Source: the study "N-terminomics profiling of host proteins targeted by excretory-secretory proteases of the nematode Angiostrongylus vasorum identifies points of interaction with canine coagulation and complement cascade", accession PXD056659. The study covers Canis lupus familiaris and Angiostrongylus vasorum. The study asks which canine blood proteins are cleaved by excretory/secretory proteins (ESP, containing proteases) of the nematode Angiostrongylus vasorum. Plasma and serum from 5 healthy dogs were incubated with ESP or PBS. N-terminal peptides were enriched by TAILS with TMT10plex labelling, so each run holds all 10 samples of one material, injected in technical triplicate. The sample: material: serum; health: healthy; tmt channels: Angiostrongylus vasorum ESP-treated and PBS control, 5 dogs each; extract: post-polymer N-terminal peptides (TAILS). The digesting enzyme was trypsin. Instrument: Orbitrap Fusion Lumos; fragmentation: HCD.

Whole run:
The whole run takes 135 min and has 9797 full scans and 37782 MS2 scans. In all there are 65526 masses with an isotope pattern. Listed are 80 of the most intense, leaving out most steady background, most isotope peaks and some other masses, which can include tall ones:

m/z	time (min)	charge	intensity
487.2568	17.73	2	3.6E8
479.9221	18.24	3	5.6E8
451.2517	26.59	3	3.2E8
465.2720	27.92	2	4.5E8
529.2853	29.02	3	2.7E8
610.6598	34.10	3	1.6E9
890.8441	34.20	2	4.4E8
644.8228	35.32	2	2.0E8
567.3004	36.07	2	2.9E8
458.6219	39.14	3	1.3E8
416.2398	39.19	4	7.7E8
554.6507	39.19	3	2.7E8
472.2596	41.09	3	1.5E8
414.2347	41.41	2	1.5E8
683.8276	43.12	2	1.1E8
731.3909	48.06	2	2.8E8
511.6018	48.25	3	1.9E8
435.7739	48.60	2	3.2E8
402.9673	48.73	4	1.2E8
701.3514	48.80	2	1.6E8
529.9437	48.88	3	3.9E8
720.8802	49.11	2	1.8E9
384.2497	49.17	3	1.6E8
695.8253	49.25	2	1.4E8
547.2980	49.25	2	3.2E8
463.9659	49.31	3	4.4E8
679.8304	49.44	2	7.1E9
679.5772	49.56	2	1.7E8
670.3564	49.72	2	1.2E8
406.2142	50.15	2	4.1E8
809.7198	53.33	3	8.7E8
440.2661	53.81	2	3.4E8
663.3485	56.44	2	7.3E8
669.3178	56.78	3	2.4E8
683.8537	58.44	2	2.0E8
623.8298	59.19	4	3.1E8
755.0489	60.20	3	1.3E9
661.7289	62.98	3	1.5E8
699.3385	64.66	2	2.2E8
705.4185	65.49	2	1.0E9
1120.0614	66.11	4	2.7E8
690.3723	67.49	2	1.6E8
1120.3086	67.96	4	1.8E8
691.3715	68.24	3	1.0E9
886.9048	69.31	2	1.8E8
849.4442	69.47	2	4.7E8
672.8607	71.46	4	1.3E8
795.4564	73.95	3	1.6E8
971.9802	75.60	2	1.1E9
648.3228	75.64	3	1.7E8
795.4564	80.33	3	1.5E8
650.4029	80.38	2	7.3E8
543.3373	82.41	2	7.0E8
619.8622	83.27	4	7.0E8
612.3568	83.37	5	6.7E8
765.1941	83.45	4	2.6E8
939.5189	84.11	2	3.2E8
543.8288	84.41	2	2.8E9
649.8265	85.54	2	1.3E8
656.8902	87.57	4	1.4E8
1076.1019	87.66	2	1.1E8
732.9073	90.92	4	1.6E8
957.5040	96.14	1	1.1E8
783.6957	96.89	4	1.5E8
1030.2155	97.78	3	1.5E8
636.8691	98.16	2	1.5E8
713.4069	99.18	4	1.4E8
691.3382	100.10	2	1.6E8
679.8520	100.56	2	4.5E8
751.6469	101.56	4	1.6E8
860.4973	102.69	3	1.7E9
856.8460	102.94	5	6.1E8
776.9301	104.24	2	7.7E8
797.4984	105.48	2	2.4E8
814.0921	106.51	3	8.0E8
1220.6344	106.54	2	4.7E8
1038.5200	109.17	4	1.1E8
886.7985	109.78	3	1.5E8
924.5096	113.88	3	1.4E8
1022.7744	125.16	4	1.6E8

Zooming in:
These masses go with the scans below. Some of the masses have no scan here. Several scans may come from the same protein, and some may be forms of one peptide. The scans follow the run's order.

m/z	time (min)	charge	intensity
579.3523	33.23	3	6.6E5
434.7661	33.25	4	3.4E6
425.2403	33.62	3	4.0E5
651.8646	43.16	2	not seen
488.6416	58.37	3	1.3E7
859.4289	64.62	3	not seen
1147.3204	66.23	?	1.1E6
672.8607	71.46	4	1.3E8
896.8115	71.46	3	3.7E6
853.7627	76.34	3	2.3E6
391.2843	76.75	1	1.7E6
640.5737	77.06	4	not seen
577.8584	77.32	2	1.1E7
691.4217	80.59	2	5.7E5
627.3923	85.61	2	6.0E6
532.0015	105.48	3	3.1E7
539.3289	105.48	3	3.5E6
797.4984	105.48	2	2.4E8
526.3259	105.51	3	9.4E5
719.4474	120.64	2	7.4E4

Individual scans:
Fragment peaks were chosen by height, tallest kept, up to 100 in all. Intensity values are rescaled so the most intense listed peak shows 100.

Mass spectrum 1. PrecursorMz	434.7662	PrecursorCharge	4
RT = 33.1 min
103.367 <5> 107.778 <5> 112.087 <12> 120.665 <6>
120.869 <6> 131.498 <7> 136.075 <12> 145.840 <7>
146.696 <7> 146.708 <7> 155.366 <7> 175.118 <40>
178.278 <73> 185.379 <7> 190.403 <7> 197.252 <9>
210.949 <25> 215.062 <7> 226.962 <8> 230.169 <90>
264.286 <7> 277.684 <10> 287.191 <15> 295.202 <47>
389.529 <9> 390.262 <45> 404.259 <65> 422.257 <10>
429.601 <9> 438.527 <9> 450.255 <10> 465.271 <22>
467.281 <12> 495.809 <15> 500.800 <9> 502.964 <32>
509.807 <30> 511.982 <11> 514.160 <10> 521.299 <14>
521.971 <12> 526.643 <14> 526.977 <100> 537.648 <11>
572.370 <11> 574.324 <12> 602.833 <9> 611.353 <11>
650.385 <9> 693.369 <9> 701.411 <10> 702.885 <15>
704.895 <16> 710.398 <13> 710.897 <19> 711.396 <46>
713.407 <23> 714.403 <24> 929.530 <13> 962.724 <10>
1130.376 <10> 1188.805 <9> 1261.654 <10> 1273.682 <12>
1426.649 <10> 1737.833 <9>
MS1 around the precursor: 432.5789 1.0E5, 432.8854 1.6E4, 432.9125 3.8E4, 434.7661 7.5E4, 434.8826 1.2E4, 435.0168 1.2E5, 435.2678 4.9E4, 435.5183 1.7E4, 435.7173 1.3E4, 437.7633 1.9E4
Peaks accounted for:
112.09 immonium R-NH3
136.08 immonium Y
175.12 y1
230.17 tag ion
287.19 b1
295.20 y3++
404.26 b3++
422.26 a2
429.60 y7+++
450.26 b2
465.27 y6++
500.80 b5-H2O++
509.81 b5++
572.37 y3-NH3
574.32 b6++
602.83 b7++
701.41 y4-NH3
929.53 y6
Best match: [TMT6plex]-GYK[TMT6plex]PNEGK[TMT6plex]R
ID confidence: 0.99
Protein: Prothrombin (F2, A0A8C0PX10, Canis lupus)

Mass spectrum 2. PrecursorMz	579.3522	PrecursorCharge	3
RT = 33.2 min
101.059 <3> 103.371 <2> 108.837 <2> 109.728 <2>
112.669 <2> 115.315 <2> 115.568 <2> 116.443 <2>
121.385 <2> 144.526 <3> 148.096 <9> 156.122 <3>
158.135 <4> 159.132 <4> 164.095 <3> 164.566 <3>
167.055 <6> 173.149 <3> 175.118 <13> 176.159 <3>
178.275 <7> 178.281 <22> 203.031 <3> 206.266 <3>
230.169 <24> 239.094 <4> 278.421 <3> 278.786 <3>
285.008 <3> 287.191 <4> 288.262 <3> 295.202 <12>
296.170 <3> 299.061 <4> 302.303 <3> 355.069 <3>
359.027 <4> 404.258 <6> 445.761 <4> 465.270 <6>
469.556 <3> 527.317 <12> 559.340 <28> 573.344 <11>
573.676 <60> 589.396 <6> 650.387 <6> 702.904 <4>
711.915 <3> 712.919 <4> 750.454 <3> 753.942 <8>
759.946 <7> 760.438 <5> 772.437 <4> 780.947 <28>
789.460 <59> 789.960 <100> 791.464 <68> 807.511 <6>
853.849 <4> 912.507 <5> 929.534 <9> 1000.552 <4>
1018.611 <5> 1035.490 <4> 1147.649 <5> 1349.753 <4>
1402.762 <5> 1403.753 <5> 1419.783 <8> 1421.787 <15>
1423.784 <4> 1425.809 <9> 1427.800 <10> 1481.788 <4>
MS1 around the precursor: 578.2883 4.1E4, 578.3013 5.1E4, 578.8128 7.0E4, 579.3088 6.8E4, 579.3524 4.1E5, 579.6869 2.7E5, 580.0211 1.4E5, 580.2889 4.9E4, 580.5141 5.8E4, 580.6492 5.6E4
Peaks accounted for:
175.12 y1
230.17 tag ion
287.19 b1
295.20 y3++
404.26 b3++
465.27 y6++
573.34 parent-H2O+++
573.68 parent-NH3+++
589.40 y3
807.51 b3
912.51 y6-NH3
929.53 y6
1018.61 b5
1147.65 b6
Best match: [TMT6plex]-GYK[TMT6plex]PNEGK[TMT6plex]R
ID confidence: 0.40
Protein: Prothrombin (F2, A0A8C0PX10, Canis lupus), if the peptide is right

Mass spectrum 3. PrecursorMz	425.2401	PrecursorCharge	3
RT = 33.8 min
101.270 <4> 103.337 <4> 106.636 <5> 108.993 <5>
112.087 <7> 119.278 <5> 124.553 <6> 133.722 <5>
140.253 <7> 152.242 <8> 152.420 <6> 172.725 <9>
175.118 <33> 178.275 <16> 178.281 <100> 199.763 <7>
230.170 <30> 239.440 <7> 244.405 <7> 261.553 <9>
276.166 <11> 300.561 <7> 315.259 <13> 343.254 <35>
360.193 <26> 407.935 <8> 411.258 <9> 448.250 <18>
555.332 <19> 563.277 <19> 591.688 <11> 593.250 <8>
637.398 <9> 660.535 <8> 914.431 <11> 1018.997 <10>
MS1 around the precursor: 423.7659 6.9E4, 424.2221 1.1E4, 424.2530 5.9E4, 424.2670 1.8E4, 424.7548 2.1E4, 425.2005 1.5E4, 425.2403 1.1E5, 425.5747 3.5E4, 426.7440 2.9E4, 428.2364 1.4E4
Peaks accounted for:
112.09 immonium R-NH3
175.12 y1
230.17 tag ion
276.17 y2
315.26 a1
343.25 b1
360.19 y6++
448.25 y4
555.33 b3
563.28 y5
914.43 y8-NH3
Best match: [TMT6plex]-LPDRDTATR
ID confidence: 0.99
Protein: Prothrombin (F2, A0A8C0PX10, Canis lupus)

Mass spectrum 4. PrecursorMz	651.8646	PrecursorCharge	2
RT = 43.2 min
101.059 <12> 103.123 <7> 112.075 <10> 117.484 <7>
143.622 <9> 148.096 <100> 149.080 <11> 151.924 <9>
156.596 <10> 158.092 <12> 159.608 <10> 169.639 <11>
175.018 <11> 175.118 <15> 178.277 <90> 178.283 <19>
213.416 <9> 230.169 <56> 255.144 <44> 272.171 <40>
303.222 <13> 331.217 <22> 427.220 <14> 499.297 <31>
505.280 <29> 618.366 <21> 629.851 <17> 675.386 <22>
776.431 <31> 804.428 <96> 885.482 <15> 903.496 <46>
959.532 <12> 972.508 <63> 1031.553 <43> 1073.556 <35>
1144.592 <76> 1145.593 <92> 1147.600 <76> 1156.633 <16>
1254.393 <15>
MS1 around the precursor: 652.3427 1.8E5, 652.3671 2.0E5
Peaks accounted for:
158.09 y1-NH3
175.12 y1
230.17 tag ion
255.14 y2-NH3
272.17 y2
303.22 a1
331.22 b1
499.30 y4
505.28 b3
618.37 b4
675.39 b5
776.43 a6
804.43 b6
885.48 y8
903.50 b7
972.51 y9
1031.55 b8
Best match: [TMT6plex]-TSSIGEVQPR
ID confidence: 0.99
Protein: Prothrombin (F2, A0A8C0PX10, Canis lupus)

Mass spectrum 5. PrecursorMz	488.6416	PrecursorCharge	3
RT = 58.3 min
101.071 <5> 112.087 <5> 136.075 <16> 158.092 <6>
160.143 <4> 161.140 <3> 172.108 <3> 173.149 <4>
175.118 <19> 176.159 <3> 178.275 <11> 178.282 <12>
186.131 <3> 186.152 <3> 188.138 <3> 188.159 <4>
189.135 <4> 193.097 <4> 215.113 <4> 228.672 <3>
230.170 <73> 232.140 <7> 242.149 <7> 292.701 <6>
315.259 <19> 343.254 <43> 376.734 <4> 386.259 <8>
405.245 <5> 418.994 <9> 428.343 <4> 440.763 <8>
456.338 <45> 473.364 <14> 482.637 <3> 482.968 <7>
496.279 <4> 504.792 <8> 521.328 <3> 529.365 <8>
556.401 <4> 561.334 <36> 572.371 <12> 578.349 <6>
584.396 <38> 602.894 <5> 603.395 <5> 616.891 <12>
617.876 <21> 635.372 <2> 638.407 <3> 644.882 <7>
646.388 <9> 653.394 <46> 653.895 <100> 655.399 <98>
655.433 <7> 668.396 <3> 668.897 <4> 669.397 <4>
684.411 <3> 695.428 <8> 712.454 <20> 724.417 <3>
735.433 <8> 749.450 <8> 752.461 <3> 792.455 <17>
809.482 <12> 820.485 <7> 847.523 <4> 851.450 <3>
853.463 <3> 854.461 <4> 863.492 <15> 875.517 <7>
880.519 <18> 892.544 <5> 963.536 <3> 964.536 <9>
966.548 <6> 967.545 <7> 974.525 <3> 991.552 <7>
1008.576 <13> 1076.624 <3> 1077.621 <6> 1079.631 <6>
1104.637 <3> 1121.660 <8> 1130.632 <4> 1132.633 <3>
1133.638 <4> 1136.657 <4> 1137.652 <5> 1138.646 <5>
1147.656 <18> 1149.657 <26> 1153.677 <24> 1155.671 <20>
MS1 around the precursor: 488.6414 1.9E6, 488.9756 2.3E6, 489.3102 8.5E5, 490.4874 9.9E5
Peaks accounted for:
101.07 immonium Q
112.09 immonium R-NH3
136.08 immonium Y
158.09 y1-NH3
175.12 y1
215.11 y2-NH3
230.17 tag ion
232.14 y2
315.26 a1
343.25 b1
376.73 y4++
405.25 y5++
428.34 a2
440.76 y6++
456.34 b2
482.64 parent-H2O+++
482.97 parent-NH3+++
496.28 y7-NH3++
504.79 y7++
556.40 a3
561.33 y8++
572.37 y3-NH3
578.35 internal GYK[TMT6plex]
584.40 b3
616.89 b7++
635.37 internal GYK[TMT6plex]G
638.41 b4-NH3
655.43 b4
695.43 b5-NH3
712.45 b5
735.43 y4-NH3
752.46 y4
792.46 y5-NH3
809.48 y5
847.52 a6
863.49 y6-NH3
875.52 b6
880.52 y6
991.55 y7-NH3
1008.58 y7
1104.64 y8-NH3
1121.66 y8
Best match: [TMT6plex]-LLQAGYK[TMT6plex]GR
ID confidence: 0.99
Protein: Prothrombin (F2, A0A8C0PX10, Canis lupus)

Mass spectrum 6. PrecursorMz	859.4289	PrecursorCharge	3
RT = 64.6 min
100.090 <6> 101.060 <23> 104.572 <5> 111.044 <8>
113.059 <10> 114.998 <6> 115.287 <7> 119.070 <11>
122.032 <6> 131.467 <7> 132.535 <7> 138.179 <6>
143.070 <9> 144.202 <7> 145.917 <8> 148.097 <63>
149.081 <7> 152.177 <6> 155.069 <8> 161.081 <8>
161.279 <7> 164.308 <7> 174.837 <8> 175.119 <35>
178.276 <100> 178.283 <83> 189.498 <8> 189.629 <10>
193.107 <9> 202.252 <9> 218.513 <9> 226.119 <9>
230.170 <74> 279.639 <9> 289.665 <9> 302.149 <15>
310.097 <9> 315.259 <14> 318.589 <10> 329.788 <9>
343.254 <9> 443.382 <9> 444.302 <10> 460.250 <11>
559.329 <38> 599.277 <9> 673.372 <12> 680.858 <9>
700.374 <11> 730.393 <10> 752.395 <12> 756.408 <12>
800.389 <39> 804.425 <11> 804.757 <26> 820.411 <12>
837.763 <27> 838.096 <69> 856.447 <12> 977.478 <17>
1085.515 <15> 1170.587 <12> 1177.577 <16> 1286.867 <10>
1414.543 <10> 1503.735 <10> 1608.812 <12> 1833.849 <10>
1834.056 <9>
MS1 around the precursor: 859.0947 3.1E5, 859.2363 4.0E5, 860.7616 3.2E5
Peaks accounted for:
175.12 y1
230.17 tag ion
315.26 a1
343.25 b1
444.30 b2
460.25 y3
559.33 b3
673.37 b4
680.86 y9-NH3++
756.41 b5-CH4SO
800.39 y6
820.41 b5
837.76 parent-CH4SO+++
838.10 parent-CH4SO+++ M+1
1608.81 y11
Best match: [TMT6plex]-ITDNM[Oxidation]FC[Carbamidomethyl]AGYK[TMT6plex]PNEGK[Succinyl]R as its M+1 isotope
ID confidence: 0.90
Protein: Prothrombin (F2, A0A8C0PX10, Canis lupus)

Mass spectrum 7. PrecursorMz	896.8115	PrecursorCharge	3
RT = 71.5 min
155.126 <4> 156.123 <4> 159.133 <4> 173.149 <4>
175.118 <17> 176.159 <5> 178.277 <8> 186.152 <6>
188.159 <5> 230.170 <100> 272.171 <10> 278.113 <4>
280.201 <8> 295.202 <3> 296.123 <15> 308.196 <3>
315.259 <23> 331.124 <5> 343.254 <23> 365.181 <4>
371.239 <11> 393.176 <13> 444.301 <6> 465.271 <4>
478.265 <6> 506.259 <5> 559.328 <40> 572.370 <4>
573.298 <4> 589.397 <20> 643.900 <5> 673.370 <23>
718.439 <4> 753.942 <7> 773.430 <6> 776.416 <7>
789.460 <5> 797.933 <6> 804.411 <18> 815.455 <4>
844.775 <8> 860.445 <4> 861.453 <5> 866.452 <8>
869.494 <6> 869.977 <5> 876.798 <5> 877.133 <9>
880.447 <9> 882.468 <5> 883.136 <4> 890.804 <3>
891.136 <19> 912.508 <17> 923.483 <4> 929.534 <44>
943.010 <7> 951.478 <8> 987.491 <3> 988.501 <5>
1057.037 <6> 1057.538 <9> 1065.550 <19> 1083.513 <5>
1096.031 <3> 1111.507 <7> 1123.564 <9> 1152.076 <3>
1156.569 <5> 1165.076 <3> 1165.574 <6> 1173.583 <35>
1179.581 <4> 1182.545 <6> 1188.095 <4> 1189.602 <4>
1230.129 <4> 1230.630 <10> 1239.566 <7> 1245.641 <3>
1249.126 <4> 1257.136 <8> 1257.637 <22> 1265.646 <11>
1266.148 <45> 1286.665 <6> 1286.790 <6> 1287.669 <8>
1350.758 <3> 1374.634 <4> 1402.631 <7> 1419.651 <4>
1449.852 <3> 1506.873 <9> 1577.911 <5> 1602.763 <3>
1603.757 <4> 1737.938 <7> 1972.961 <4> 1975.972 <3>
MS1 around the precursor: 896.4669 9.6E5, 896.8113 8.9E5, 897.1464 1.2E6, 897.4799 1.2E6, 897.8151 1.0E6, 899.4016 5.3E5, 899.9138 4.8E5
Compared with scan 1, this peptide measures about 952.38 Da heavier. Shared peaks include scan 1's y1, y3++, y6 and y6++. Shifted by that mass, divided by the ion's charge: that scan's b1 to 1239.57 (b9 here), b2 to 1402.63 (b10 here), b3++ to 880.45 (b11++ here).
Peaks accounted for:
175.12 y1
230.17 tag ion
295.20 y3++
315.26 a1
331.12 internal TDN
343.25 b1
444.30 b2
465.27 y6++
559.33 b3
572.37 y3-NH3
589.40 y3
643.90 y7++
673.37 b4
718.44 y4
753.94 y9++
776.42 a5
789.46 y10++
804.41 b5
815.46 y5-NH3
880.45 b11++
890.80 parent-H2O+++
891.14 parent-NH3+++
912.51 y6-NH3
923.48 a6
929.53 y6
943.01 y12++
951.48 b6
1057.04 y14-NH3++
1057.54 y14-NH3++ M+1
1065.55 y14++
1083.51 a7
1111.51 b7
1165.08 y16-NH3++
1165.57 y16-NH3++ M+1
1173.58 y16++
1182.55 b8
1239.57 b9
1286.79 y7
1374.63 a10
1402.63 b10
1449.85 y8
1506.87 y9
1577.91 y10
1737.94 y11
Best match: [TMT6plex]-ITDNMFC[Carbamidomethyl]AGYK[TMT6plex]PNEGK[TMT6plex]R
ID confidence: 0.99
Protein: Prothrombin (F2, A0A8C0PX10, Canis lupus)

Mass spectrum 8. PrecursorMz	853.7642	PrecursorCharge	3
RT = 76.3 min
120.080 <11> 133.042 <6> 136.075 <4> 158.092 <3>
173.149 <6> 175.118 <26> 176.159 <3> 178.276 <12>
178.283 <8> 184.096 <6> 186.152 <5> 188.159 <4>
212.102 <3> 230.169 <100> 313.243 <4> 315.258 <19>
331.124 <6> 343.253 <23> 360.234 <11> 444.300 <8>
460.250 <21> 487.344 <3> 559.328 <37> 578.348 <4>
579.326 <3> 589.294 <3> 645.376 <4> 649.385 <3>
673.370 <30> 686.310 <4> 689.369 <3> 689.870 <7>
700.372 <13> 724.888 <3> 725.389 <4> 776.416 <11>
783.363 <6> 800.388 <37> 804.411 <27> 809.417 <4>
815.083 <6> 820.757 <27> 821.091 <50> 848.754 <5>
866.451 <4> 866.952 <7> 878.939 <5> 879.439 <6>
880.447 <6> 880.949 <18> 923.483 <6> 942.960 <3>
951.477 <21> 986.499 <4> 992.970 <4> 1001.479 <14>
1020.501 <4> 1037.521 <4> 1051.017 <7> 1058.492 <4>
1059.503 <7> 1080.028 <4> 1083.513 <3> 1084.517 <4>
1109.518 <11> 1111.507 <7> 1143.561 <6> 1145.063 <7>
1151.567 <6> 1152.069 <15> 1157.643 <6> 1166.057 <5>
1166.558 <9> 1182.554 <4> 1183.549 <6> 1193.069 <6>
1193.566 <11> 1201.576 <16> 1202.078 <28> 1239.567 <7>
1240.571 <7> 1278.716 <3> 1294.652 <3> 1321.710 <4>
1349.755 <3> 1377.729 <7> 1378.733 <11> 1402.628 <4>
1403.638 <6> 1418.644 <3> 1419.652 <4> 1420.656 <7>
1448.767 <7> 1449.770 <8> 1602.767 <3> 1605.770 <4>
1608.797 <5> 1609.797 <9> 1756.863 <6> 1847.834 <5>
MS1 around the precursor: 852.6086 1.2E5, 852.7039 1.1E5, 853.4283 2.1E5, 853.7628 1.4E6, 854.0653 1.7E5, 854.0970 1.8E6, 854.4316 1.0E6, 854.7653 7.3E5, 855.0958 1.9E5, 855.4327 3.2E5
Against scan 7, this peptide measures about 129.14 Da lighter. The peaks in common include scan 7's b5, b6, b7, b8, b9, b10, b11++ and y1. Moved by the same mass, divided by the ion's charge: scan 7's y3 to 460.25, y4 to 589.29, y6 to 800.39, y7 to 1157.64, y7++ to 579.33.
Peaks accounted for:
120.08 immonium F
133.04 immonium C(cam)
136.08 immonium Y
158.09 y1-NH3
175.12 y1
230.17 tag ion
315.26 a1
331.12 internal TDN
343.25 b1
444.30 b2
460.25 y3
559.33 b3
578.35 internal GYK[TMT6plex]
579.33 y7++
589.29 y4
645.38 a4
649.39 internal AGYK[TMT6plex]
673.37 b4
686.31 y5-NH3
689.37 y9++
724.89 y10++
725.39 y10++ M+1
776.42 a5
783.36 y6-NH3
800.39 y6
804.41 b5
880.45 b11++
923.48 a6
951.48 b6
1058.49 y15++
1083.51 a7
1084.52 a7 M+1
1111.51 b7
1157.64 y7
1182.55 b8
1239.57 b9
1240.57 b9 M+1
1377.73 y9
1378.73 y9 M+1
1402.63 b10
1403.64 b10 M+1
1448.77 y10
1449.77 y10 M+1
1608.80 y11
1609.80 y11 M+1
Best match: [TMT6plex]-ITDNMFC[Carbamidomethyl]AGYK[TMT6plex]PNEGK[Succinyl]R
ID confidence: 0.85
Protein: Prothrombin (F2, A0A8C0PX10, Canis lupus)

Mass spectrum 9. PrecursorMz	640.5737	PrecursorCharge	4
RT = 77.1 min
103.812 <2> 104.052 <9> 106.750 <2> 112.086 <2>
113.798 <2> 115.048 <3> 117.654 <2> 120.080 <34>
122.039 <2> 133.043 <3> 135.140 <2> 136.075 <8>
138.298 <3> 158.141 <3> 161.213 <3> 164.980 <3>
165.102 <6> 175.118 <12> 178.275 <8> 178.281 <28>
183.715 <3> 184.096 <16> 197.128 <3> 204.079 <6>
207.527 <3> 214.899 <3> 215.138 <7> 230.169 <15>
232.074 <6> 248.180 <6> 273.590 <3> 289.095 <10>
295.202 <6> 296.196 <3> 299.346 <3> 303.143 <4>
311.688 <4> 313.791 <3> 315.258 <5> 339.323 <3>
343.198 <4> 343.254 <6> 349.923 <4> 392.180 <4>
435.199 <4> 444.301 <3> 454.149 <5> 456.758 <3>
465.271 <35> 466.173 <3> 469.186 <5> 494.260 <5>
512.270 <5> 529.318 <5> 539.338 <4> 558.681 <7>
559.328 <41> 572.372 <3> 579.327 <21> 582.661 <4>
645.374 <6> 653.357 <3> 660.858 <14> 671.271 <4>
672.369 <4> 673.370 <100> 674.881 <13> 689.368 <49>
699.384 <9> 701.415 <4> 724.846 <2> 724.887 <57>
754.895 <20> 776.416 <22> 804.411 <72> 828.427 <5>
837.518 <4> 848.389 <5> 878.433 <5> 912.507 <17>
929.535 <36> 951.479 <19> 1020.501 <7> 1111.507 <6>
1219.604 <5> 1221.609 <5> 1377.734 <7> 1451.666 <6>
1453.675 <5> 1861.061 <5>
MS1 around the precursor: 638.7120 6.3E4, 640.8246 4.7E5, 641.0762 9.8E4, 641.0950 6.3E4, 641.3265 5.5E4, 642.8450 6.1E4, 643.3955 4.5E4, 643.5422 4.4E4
The same neutral mass as scan 8, in a different charge state. A modification may sit on another residue here, which would move the fragments between the two sites. Recurring here: that scan's b5, b6, b7, y1, y7++, y9, y9++ and y10++.
Peaks accounted for:
104.05 immonium M
112.09 immonium R-NH3
120.08 immonium F
133.04 immonium C(cam)
136.08 immonium Y
175.12 y1
204.08 internal C[Carbamidomethyl]A-CO
230.17 tag ion
232.07 internal C[Carbamidomethyl]A
289.10 internal C[Carbamidomethyl]AG
295.20 y3++
315.26 a1
343.25 b1
392.18 internal YK[Succinyl]
444.30 b2
456.76 y6-NH3++
465.27 y6++
559.33 b3
572.37 y3-NH3
579.33 y7++
645.37 a4
660.86 y8++
673.37 b4
689.37 y9++
701.42 y4-NH3
724.89 y10++
776.42 a5
804.41 b5
878.43 y12++
912.51 y6-NH3
929.54 y6
951.48 b6
1111.51 b7
1377.73 y9
Best match: [TMT6plex]-ITDNMFC[Carbamidomethyl]AGYK[Succinyl]PNEGK[TMT6plex]R
ID confidence: 0.90
Protein: Prothrombin (F2, A0A8C0PX10, Canis lupus)

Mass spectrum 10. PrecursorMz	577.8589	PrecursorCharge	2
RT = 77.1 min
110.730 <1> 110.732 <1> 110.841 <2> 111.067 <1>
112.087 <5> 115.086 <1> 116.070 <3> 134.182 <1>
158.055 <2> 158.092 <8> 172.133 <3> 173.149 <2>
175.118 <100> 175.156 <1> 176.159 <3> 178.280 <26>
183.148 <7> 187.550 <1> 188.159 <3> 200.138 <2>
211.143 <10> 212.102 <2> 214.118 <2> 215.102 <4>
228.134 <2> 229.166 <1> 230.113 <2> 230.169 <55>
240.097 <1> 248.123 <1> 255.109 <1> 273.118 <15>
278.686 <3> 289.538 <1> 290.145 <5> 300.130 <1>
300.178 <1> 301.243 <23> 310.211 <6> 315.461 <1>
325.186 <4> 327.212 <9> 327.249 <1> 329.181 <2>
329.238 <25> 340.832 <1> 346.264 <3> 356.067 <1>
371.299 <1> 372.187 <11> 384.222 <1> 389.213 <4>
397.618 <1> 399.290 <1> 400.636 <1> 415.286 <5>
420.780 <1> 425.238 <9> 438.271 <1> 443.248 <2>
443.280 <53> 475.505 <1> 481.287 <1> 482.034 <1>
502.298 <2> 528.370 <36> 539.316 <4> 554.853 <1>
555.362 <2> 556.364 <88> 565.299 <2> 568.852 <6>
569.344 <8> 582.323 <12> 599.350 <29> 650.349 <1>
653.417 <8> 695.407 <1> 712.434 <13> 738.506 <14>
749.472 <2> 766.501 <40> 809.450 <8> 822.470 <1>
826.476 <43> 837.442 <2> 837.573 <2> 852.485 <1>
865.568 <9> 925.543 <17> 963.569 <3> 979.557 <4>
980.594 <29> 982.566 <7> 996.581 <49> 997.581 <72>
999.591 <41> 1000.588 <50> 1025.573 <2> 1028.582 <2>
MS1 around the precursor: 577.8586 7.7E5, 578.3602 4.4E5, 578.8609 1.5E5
Peaks accounted for:
112.09 immonium R-NH3
158.09 y1-NH3
175.12 y1
183.15 internal LP-CO
200.14 internal NL-CO
211.14 internal LP
215.10 internal VD
228.13 internal NL
230.17 tag ion
273.12 y2-NH3
290.15 y2
300.18 y5++
301.24 a1
310.21 internal PIV
325.19 internal NLP
329.24 b1
372.19 y3-NH3
389.21 y3
415.29 a2
425.24 internal PIVD
438.27 internal NLPI
443.28 b2
502.30 y4
528.37 a3
556.36 b3
568.85 parent-H2O++
569.34 parent-NH3++
582.32 y5-NH3
599.35 y5
653.42 b4
695.41 y6-NH3
712.43 y6
738.51 a5
749.47 b5-NH3
766.50 b5
809.45 y7-NH3
826.48 y7
837.57 a6
865.57 b6
963.57 b7-NH3
980.59 b7
Best match: [TMT6plex]-VNLPIVDR
ID confidence: 0.99
Protein: Prothrombin (F2, A0A8C0PX10, Canis lupus)

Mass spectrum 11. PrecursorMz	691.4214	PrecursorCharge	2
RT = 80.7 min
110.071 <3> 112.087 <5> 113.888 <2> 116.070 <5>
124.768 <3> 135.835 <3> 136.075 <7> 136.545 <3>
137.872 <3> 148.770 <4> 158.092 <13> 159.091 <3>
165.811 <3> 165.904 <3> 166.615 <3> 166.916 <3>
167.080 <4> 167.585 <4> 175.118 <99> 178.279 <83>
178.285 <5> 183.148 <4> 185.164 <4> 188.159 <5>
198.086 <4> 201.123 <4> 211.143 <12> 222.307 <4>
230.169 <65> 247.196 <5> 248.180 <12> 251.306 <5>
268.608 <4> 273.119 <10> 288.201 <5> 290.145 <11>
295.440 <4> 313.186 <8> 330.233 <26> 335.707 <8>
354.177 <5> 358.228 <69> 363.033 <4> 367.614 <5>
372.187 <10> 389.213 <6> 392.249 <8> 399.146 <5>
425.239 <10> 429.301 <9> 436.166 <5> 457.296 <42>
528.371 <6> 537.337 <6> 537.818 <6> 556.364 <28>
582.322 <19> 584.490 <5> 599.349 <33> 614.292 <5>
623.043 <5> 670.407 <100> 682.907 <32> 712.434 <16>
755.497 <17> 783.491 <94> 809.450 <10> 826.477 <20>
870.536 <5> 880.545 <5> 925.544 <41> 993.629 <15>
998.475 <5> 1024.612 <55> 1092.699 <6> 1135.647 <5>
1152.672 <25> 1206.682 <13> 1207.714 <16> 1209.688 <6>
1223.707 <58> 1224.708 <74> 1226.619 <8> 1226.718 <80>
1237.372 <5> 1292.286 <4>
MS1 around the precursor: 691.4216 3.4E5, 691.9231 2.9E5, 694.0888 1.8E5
Compared with scan 10, this peptide measures about 227.12 Da heavier. The peaks in common include scan 10's y1, y2, y3, y5, y6 and y7. Moved by the same mass: scan 10's b1 to 556.36 (b3 here), b2 to 670.41 (b4 here), b3 to 783.49 (b5 here), b4 to 880.55 (b6 here), b5 to 993.63 (b7 here).
Peaks accounted for:
112.09 immonium R-NH3
158.09 y1-NH3
175.12 y1
183.15 internal LP-CO
211.14 internal LP
230.17 tag ion
273.12 y2-NH3
290.15 y2
313.19 internal VVN
330.23 a1
358.23 b1
372.19 y3-NH3
389.21 y3
425.24 internal PIVD
429.30 a2
457.30 b2
528.37 a3
556.36 b3
582.32 y5-NH3
599.35 y5
670.41 b4
682.91 parent-NH3++
712.43 y6
755.50 a5
783.49 b5
809.45 y7-NH3
826.48 y7
880.55 b6
925.54 y8
993.63 b7
1024.61 y9
1092.70 b8
1207.71 b9
Best match: [TMT6plex]-QVVNLPIVDR
ID confidence: 0.99
Protein: Prothrombin (F2, A0A8C0PX10, Canis lupus)

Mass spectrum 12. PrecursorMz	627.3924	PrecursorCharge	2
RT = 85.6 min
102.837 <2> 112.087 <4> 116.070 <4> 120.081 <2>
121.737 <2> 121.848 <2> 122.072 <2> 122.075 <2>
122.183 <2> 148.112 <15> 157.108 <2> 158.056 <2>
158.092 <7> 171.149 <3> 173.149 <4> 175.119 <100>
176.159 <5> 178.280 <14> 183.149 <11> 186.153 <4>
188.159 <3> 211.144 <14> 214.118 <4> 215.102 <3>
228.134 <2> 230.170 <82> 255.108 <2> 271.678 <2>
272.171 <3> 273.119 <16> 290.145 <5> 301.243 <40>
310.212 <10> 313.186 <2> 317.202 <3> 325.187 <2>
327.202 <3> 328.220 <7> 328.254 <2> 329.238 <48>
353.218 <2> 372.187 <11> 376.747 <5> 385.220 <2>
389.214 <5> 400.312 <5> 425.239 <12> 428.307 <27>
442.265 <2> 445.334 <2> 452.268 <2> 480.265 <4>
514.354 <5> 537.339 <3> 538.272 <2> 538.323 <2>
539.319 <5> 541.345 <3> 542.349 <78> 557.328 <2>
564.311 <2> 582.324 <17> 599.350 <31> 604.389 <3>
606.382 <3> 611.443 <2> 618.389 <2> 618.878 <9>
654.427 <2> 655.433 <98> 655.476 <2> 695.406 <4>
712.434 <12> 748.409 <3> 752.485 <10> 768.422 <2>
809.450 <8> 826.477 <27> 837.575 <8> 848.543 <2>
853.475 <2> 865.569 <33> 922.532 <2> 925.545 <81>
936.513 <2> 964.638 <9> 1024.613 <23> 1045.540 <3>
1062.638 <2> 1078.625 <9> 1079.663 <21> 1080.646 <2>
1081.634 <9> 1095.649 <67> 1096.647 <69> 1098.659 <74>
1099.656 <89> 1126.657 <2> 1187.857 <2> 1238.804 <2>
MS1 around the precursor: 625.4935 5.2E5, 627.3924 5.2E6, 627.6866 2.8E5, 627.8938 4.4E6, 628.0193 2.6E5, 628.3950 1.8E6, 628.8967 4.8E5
Compared with scan 10, the neutral mass is about 99.07 Da heavier. Shared peaks include that scan's b1, y1, y2, y3, y5, y6 and y7. Shifted by that mass: scan 10's b2 to 542.35 (b3 here), b3 to 655.43 (b4 here), b4 to 752.49 (b5 here), b5 to 865.57 (b6 here), b6 to 964.64 (b7 here).
Peaks accounted for:
112.09 immonium R-NH3
157.11 y1-H2O
158.09 y1-NH3
175.12 y1
183.15 internal LP-CO
211.14 internal LP
214.12 internal VN
215.10 internal VD
228.13 internal NL
230.17 tag ion
273.12 y2-NH3
290.15 y2
301.24 a1
310.21 internal PIV
325.19 internal NLP
327.20 internal VNL
329.24 b1
372.19 y3-NH3
389.21 y3
400.31 a2
425.24 internal PIVD
428.31 b2
514.35 a3
542.35 b3
582.32 y5-NH3
599.35 y5
618.39 parent-H2O++
618.88 parent-NH3++
655.43 b4
695.41 y6-NH3
712.43 y6
752.49 b5
809.45 y7-NH3
826.48 y7
837.58 a6
848.54 b6-NH3
865.57 b6
925.55 y8
964.64 b7
1062.64 b8-NH3
1079.66 b8
Best match: [TMT6plex]-VVNLPIVDR
ID confidence: 0.99
Protein: Prothrombin (F2, A0A8C0PX10, Canis lupus)

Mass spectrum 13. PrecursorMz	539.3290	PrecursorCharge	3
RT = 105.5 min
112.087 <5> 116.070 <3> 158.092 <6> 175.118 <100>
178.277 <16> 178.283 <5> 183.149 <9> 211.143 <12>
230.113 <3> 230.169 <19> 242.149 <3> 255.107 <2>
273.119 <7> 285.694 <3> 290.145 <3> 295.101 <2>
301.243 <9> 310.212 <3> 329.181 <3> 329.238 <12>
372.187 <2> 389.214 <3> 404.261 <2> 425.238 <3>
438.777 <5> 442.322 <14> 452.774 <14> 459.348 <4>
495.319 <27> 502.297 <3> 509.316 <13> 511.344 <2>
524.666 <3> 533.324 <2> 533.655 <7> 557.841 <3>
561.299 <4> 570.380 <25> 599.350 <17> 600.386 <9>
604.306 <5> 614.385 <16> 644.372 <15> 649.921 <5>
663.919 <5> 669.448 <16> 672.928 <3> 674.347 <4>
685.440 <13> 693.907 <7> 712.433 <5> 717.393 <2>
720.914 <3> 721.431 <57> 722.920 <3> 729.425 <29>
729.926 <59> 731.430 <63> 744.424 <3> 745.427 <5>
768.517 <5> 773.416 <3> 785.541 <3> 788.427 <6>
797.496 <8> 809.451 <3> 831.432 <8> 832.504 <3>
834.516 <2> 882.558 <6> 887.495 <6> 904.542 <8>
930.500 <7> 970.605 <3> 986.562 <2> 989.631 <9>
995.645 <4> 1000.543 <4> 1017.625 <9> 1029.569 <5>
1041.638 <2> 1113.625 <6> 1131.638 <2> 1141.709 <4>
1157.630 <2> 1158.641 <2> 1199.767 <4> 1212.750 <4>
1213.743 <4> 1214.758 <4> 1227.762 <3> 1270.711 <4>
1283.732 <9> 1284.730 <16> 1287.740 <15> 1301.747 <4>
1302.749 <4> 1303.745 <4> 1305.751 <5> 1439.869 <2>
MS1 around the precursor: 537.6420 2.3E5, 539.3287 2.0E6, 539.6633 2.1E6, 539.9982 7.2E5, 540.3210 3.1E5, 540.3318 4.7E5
Peaks accounted for: none made
Best match: no peptide assigned

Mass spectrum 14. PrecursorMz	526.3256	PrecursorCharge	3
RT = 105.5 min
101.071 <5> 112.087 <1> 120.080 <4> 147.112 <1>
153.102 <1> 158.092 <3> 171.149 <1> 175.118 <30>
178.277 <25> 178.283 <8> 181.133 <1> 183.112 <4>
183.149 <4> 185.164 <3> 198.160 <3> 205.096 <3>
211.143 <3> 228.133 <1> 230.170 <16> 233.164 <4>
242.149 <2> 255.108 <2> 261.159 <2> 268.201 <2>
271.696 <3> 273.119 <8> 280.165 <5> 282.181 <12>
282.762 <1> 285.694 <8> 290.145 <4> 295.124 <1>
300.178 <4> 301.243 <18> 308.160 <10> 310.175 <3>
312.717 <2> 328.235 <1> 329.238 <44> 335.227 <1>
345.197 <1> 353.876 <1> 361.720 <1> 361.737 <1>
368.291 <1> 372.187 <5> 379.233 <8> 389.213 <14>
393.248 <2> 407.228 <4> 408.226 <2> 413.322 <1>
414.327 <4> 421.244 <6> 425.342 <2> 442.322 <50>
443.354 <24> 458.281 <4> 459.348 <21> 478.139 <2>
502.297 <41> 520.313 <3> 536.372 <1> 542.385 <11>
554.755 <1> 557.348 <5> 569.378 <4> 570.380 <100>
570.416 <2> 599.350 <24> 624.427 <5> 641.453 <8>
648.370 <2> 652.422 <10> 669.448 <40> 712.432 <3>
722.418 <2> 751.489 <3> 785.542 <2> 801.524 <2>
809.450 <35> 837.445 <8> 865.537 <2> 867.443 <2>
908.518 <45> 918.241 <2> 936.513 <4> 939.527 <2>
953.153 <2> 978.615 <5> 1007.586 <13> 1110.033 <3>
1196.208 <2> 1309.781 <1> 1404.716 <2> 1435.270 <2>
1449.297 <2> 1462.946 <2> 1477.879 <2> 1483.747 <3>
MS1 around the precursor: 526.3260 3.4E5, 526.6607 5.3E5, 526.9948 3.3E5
Against scan 11, this peptide measures about 195.13 Da heavier. Shared peaks include scan 11's y1, y2, y3, y5 and y6. Shifted by that mass: that scan's b4 to 865.54 (b6 here), b5 to 978.62 (b7 here).
Peaks accounted for:
101.07 immonium Q
112.09 immonium R-NH3
158.09 y1-NH3
175.12 y1
183.15 internal LP-CO
211.14 internal LP
228.13 internal QV
230.17 tag ion
242.15 internal LQ
273.12 y2-NH3
290.15 y2
300.18 y5++
301.24 a1
308.16 internal N[Ammonia-loss]LP
310.18 internal VN[Ammonia-loss]L
329.24 b1
372.19 y3-NH3
389.21 y3
407.23 internal VN[Ammonia-loss]LP
414.33 a2
421.24 internal N[Ammonia-loss]LPI
442.32 b2
502.30 y4
542.39 a3
570.38 b3
599.35 y5
641.45 a4
652.42 b4-NH3
669.45 b4
712.43 y6
751.49 b5-NH3
809.45 y7
865.54 b6
908.52 y8
978.62 b7
1007.59 y9
Best match: [TMT6plex]-VLQVVN[Ammonia-loss]LPIVDR
ID confidence: 0.70
Protein: Prothrombin (F2, A0A8C0PX10, Canis lupus), if the peptide is right

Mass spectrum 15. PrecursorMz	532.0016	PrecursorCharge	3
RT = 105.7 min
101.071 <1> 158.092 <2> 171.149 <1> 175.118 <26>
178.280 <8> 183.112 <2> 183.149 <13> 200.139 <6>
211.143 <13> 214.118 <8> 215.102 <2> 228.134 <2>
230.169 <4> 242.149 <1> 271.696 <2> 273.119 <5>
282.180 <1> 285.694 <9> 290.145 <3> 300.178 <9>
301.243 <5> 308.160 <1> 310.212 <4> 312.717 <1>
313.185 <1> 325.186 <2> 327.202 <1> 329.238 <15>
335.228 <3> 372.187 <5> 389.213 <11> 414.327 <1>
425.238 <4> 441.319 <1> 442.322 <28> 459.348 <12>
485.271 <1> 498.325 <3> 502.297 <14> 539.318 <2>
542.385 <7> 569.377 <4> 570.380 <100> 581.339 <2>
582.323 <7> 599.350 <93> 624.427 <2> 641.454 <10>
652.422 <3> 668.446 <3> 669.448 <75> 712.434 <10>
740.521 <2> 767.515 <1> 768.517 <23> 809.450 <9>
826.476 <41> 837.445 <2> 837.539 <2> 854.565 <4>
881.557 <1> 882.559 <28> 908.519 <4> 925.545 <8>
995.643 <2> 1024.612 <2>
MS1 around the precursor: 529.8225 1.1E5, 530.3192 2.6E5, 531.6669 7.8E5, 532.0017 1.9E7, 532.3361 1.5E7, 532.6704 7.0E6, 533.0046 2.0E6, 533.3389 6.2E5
Compared with scan 11, the neutral mass is about 212.15 Da heavier. The peaks in common include scan 11's y1, y2, y3, y5, y6, y7, y8 and y9. Shifted by that mass: that scan's b1 to 570.38 (b3 here), b2 to 669.45 (b4 here), b3 to 768.52 (b5 here), b4 to 882.56 (b6 here), b5 to 995.64 (b7 here).
Peaks accounted for:
101.07 immonium Q
158.09 y1-NH3
175.12 y1
183.15 internal LP-CO
200.14 internal QV-CO
211.14 internal LP
214.12 internal VN
215.10 internal VD
228.13 internal QV
230.17 tag ion
242.15 internal LQ
273.12 y2-NH3
290.15 y2
300.18 y5++
301.24 a1
310.21 internal PIV
313.19 internal VVN
325.19 internal NLP
327.20 internal QVV
329.24 b1
372.19 y3-NH3
389.21 y3
414.33 a2
425.24 internal PIVD
442.32 b2
485.27 y4-NH3
502.30 y4
542.39 a3
570.38 b3
581.34 y5-H2O
582.32 y5-NH3
599.35 y5
641.45 a4
652.42 b4-NH3
669.45 b4
712.43 y6
740.52 a5
768.52 b5
809.45 y7-NH3
826.48 y7
854.57 a6
882.56 b6
908.52 y8-NH3
925.55 y8
995.64 b7
1024.61 y9
Best match: [TMT6plex]-VLQVVNLPIVDR
ID confidence: 0.99
Protein: Prothrombin (F2, A0A8C0PX10, Canis lupus)

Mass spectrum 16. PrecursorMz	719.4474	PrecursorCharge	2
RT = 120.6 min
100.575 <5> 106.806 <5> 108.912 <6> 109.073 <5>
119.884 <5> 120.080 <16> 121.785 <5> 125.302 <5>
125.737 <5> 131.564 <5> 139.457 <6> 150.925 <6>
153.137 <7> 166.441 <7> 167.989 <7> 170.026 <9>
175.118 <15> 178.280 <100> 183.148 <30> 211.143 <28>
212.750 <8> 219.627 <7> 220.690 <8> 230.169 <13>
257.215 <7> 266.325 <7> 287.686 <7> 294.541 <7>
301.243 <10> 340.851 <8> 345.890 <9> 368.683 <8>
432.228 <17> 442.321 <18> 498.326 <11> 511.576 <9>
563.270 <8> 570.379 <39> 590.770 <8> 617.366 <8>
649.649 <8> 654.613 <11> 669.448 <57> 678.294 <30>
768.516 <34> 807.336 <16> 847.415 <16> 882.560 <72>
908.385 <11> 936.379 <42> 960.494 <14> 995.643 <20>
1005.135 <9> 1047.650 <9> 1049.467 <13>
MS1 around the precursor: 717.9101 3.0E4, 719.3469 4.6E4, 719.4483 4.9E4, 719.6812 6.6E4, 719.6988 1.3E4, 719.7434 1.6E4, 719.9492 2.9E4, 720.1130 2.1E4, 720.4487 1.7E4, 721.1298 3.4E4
Against scan 15, this peptide measures about 156.10 Da lighter. The peaks in common include scan 15's b2, b3, b4, b5, b6 and b7.
Peaks accounted for:
230.17 tag ion
301.24 a1
442.32 b2
570.38 b3
669.45 b4
768.52 b5
882.56 b6
995.64 b7
Best match: [TMT6plex]-VLQVVNLPIVD
ID confidence: 0.99
Protein: Prothrombin (F2, A0A8C0PX10, Canis lupus)

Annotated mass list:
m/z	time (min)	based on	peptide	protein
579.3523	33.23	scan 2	[TMT6plex]-GYK[TMT6plex]PNEGK[TMT6plex]R (only a guess)	Prothrombin (A0A8C0PX10), if the peptide is right
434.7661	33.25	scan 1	[TMT6plex]-GYK[TMT6plex]PNEGK[TMT6plex]R	Prothrombin (A0A8C0PX10)
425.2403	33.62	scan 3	[TMT6plex]-LPDRDTATR	Prothrombin (A0A8C0PX10)
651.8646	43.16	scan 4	[TMT6plex]-TSSIGEVQPR	Prothrombin (A0A8C0PX10)
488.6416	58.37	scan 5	[TMT6plex]-LLQAGYK[TMT6plex]GR	Prothrombin (A0A8C0PX10)
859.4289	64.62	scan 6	[TMT6plex]-ITDNM[Oxidation]FC[Carbamidomethyl]AGYK[TMT6plex]PNEGK[Succinyl]R as its M+1 isotope	Prothrombin (A0A8C0PX10)
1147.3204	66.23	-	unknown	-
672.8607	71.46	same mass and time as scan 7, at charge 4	[TMT6plex]-ITDNMFC[Carbamidomethyl]AGYK[TMT6plex]PNEGK[TMT6plex]R	Prothrombin (A0A8C0PX10)
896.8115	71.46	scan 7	[TMT6plex]-ITDNMFC[Carbamidomethyl]AGYK[TMT6plex]PNEGK[TMT6plex]R	Prothrombin (A0A8C0PX10)
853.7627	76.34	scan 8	[TMT6plex]-ITDNMFC[Carbamidomethyl]AGYK[TMT6plex]PNEGK[Succinyl]R	Prothrombin (A0A8C0PX10)
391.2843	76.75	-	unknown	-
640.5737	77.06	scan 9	[TMT6plex]-ITDNMFC[Carbamidomethyl]AGYK[Succinyl]PNEGK[TMT6plex]R	Prothrombin (A0A8C0PX10)
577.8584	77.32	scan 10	[TMT6plex]-VNLPIVDR	Prothrombin (A0A8C0PX10)
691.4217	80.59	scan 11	[TMT6plex]-QVVNLPIVDR	Prothrombin (A0A8C0PX10)
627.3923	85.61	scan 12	[TMT6plex]-VVNLPIVDR	Prothrombin (A0A8C0PX10)
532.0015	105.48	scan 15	[TMT6plex]-VLQVVNLPIVDR	Prothrombin (A0A8C0PX10)
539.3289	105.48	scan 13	unknown	-
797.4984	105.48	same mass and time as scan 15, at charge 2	[TMT6plex]-VLQVVNLPIVDR	Prothrombin (A0A8C0PX10)
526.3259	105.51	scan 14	[TMT6plex]-VLQVVN[Ammonia-loss]LPIVDR (uncertain)	Prothrombin (A0A8C0PX10), if the peptide is right
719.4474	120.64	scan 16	[TMT6plex]-VLQVVNLPIVD	Prothrombin (A0A8C0PX10)

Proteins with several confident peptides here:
- Scans 1, 3, 4, 5, 6, 7, 8, 9, 10, 11, 12, 15 and 16: 10 peptides of Prothrombin (F2, A0A8C0PX10, Canis lupus). These scans cover residues 482-499, 511-532 and 543-559 of its 621 residues. Scans 2 and 14 may belong here too.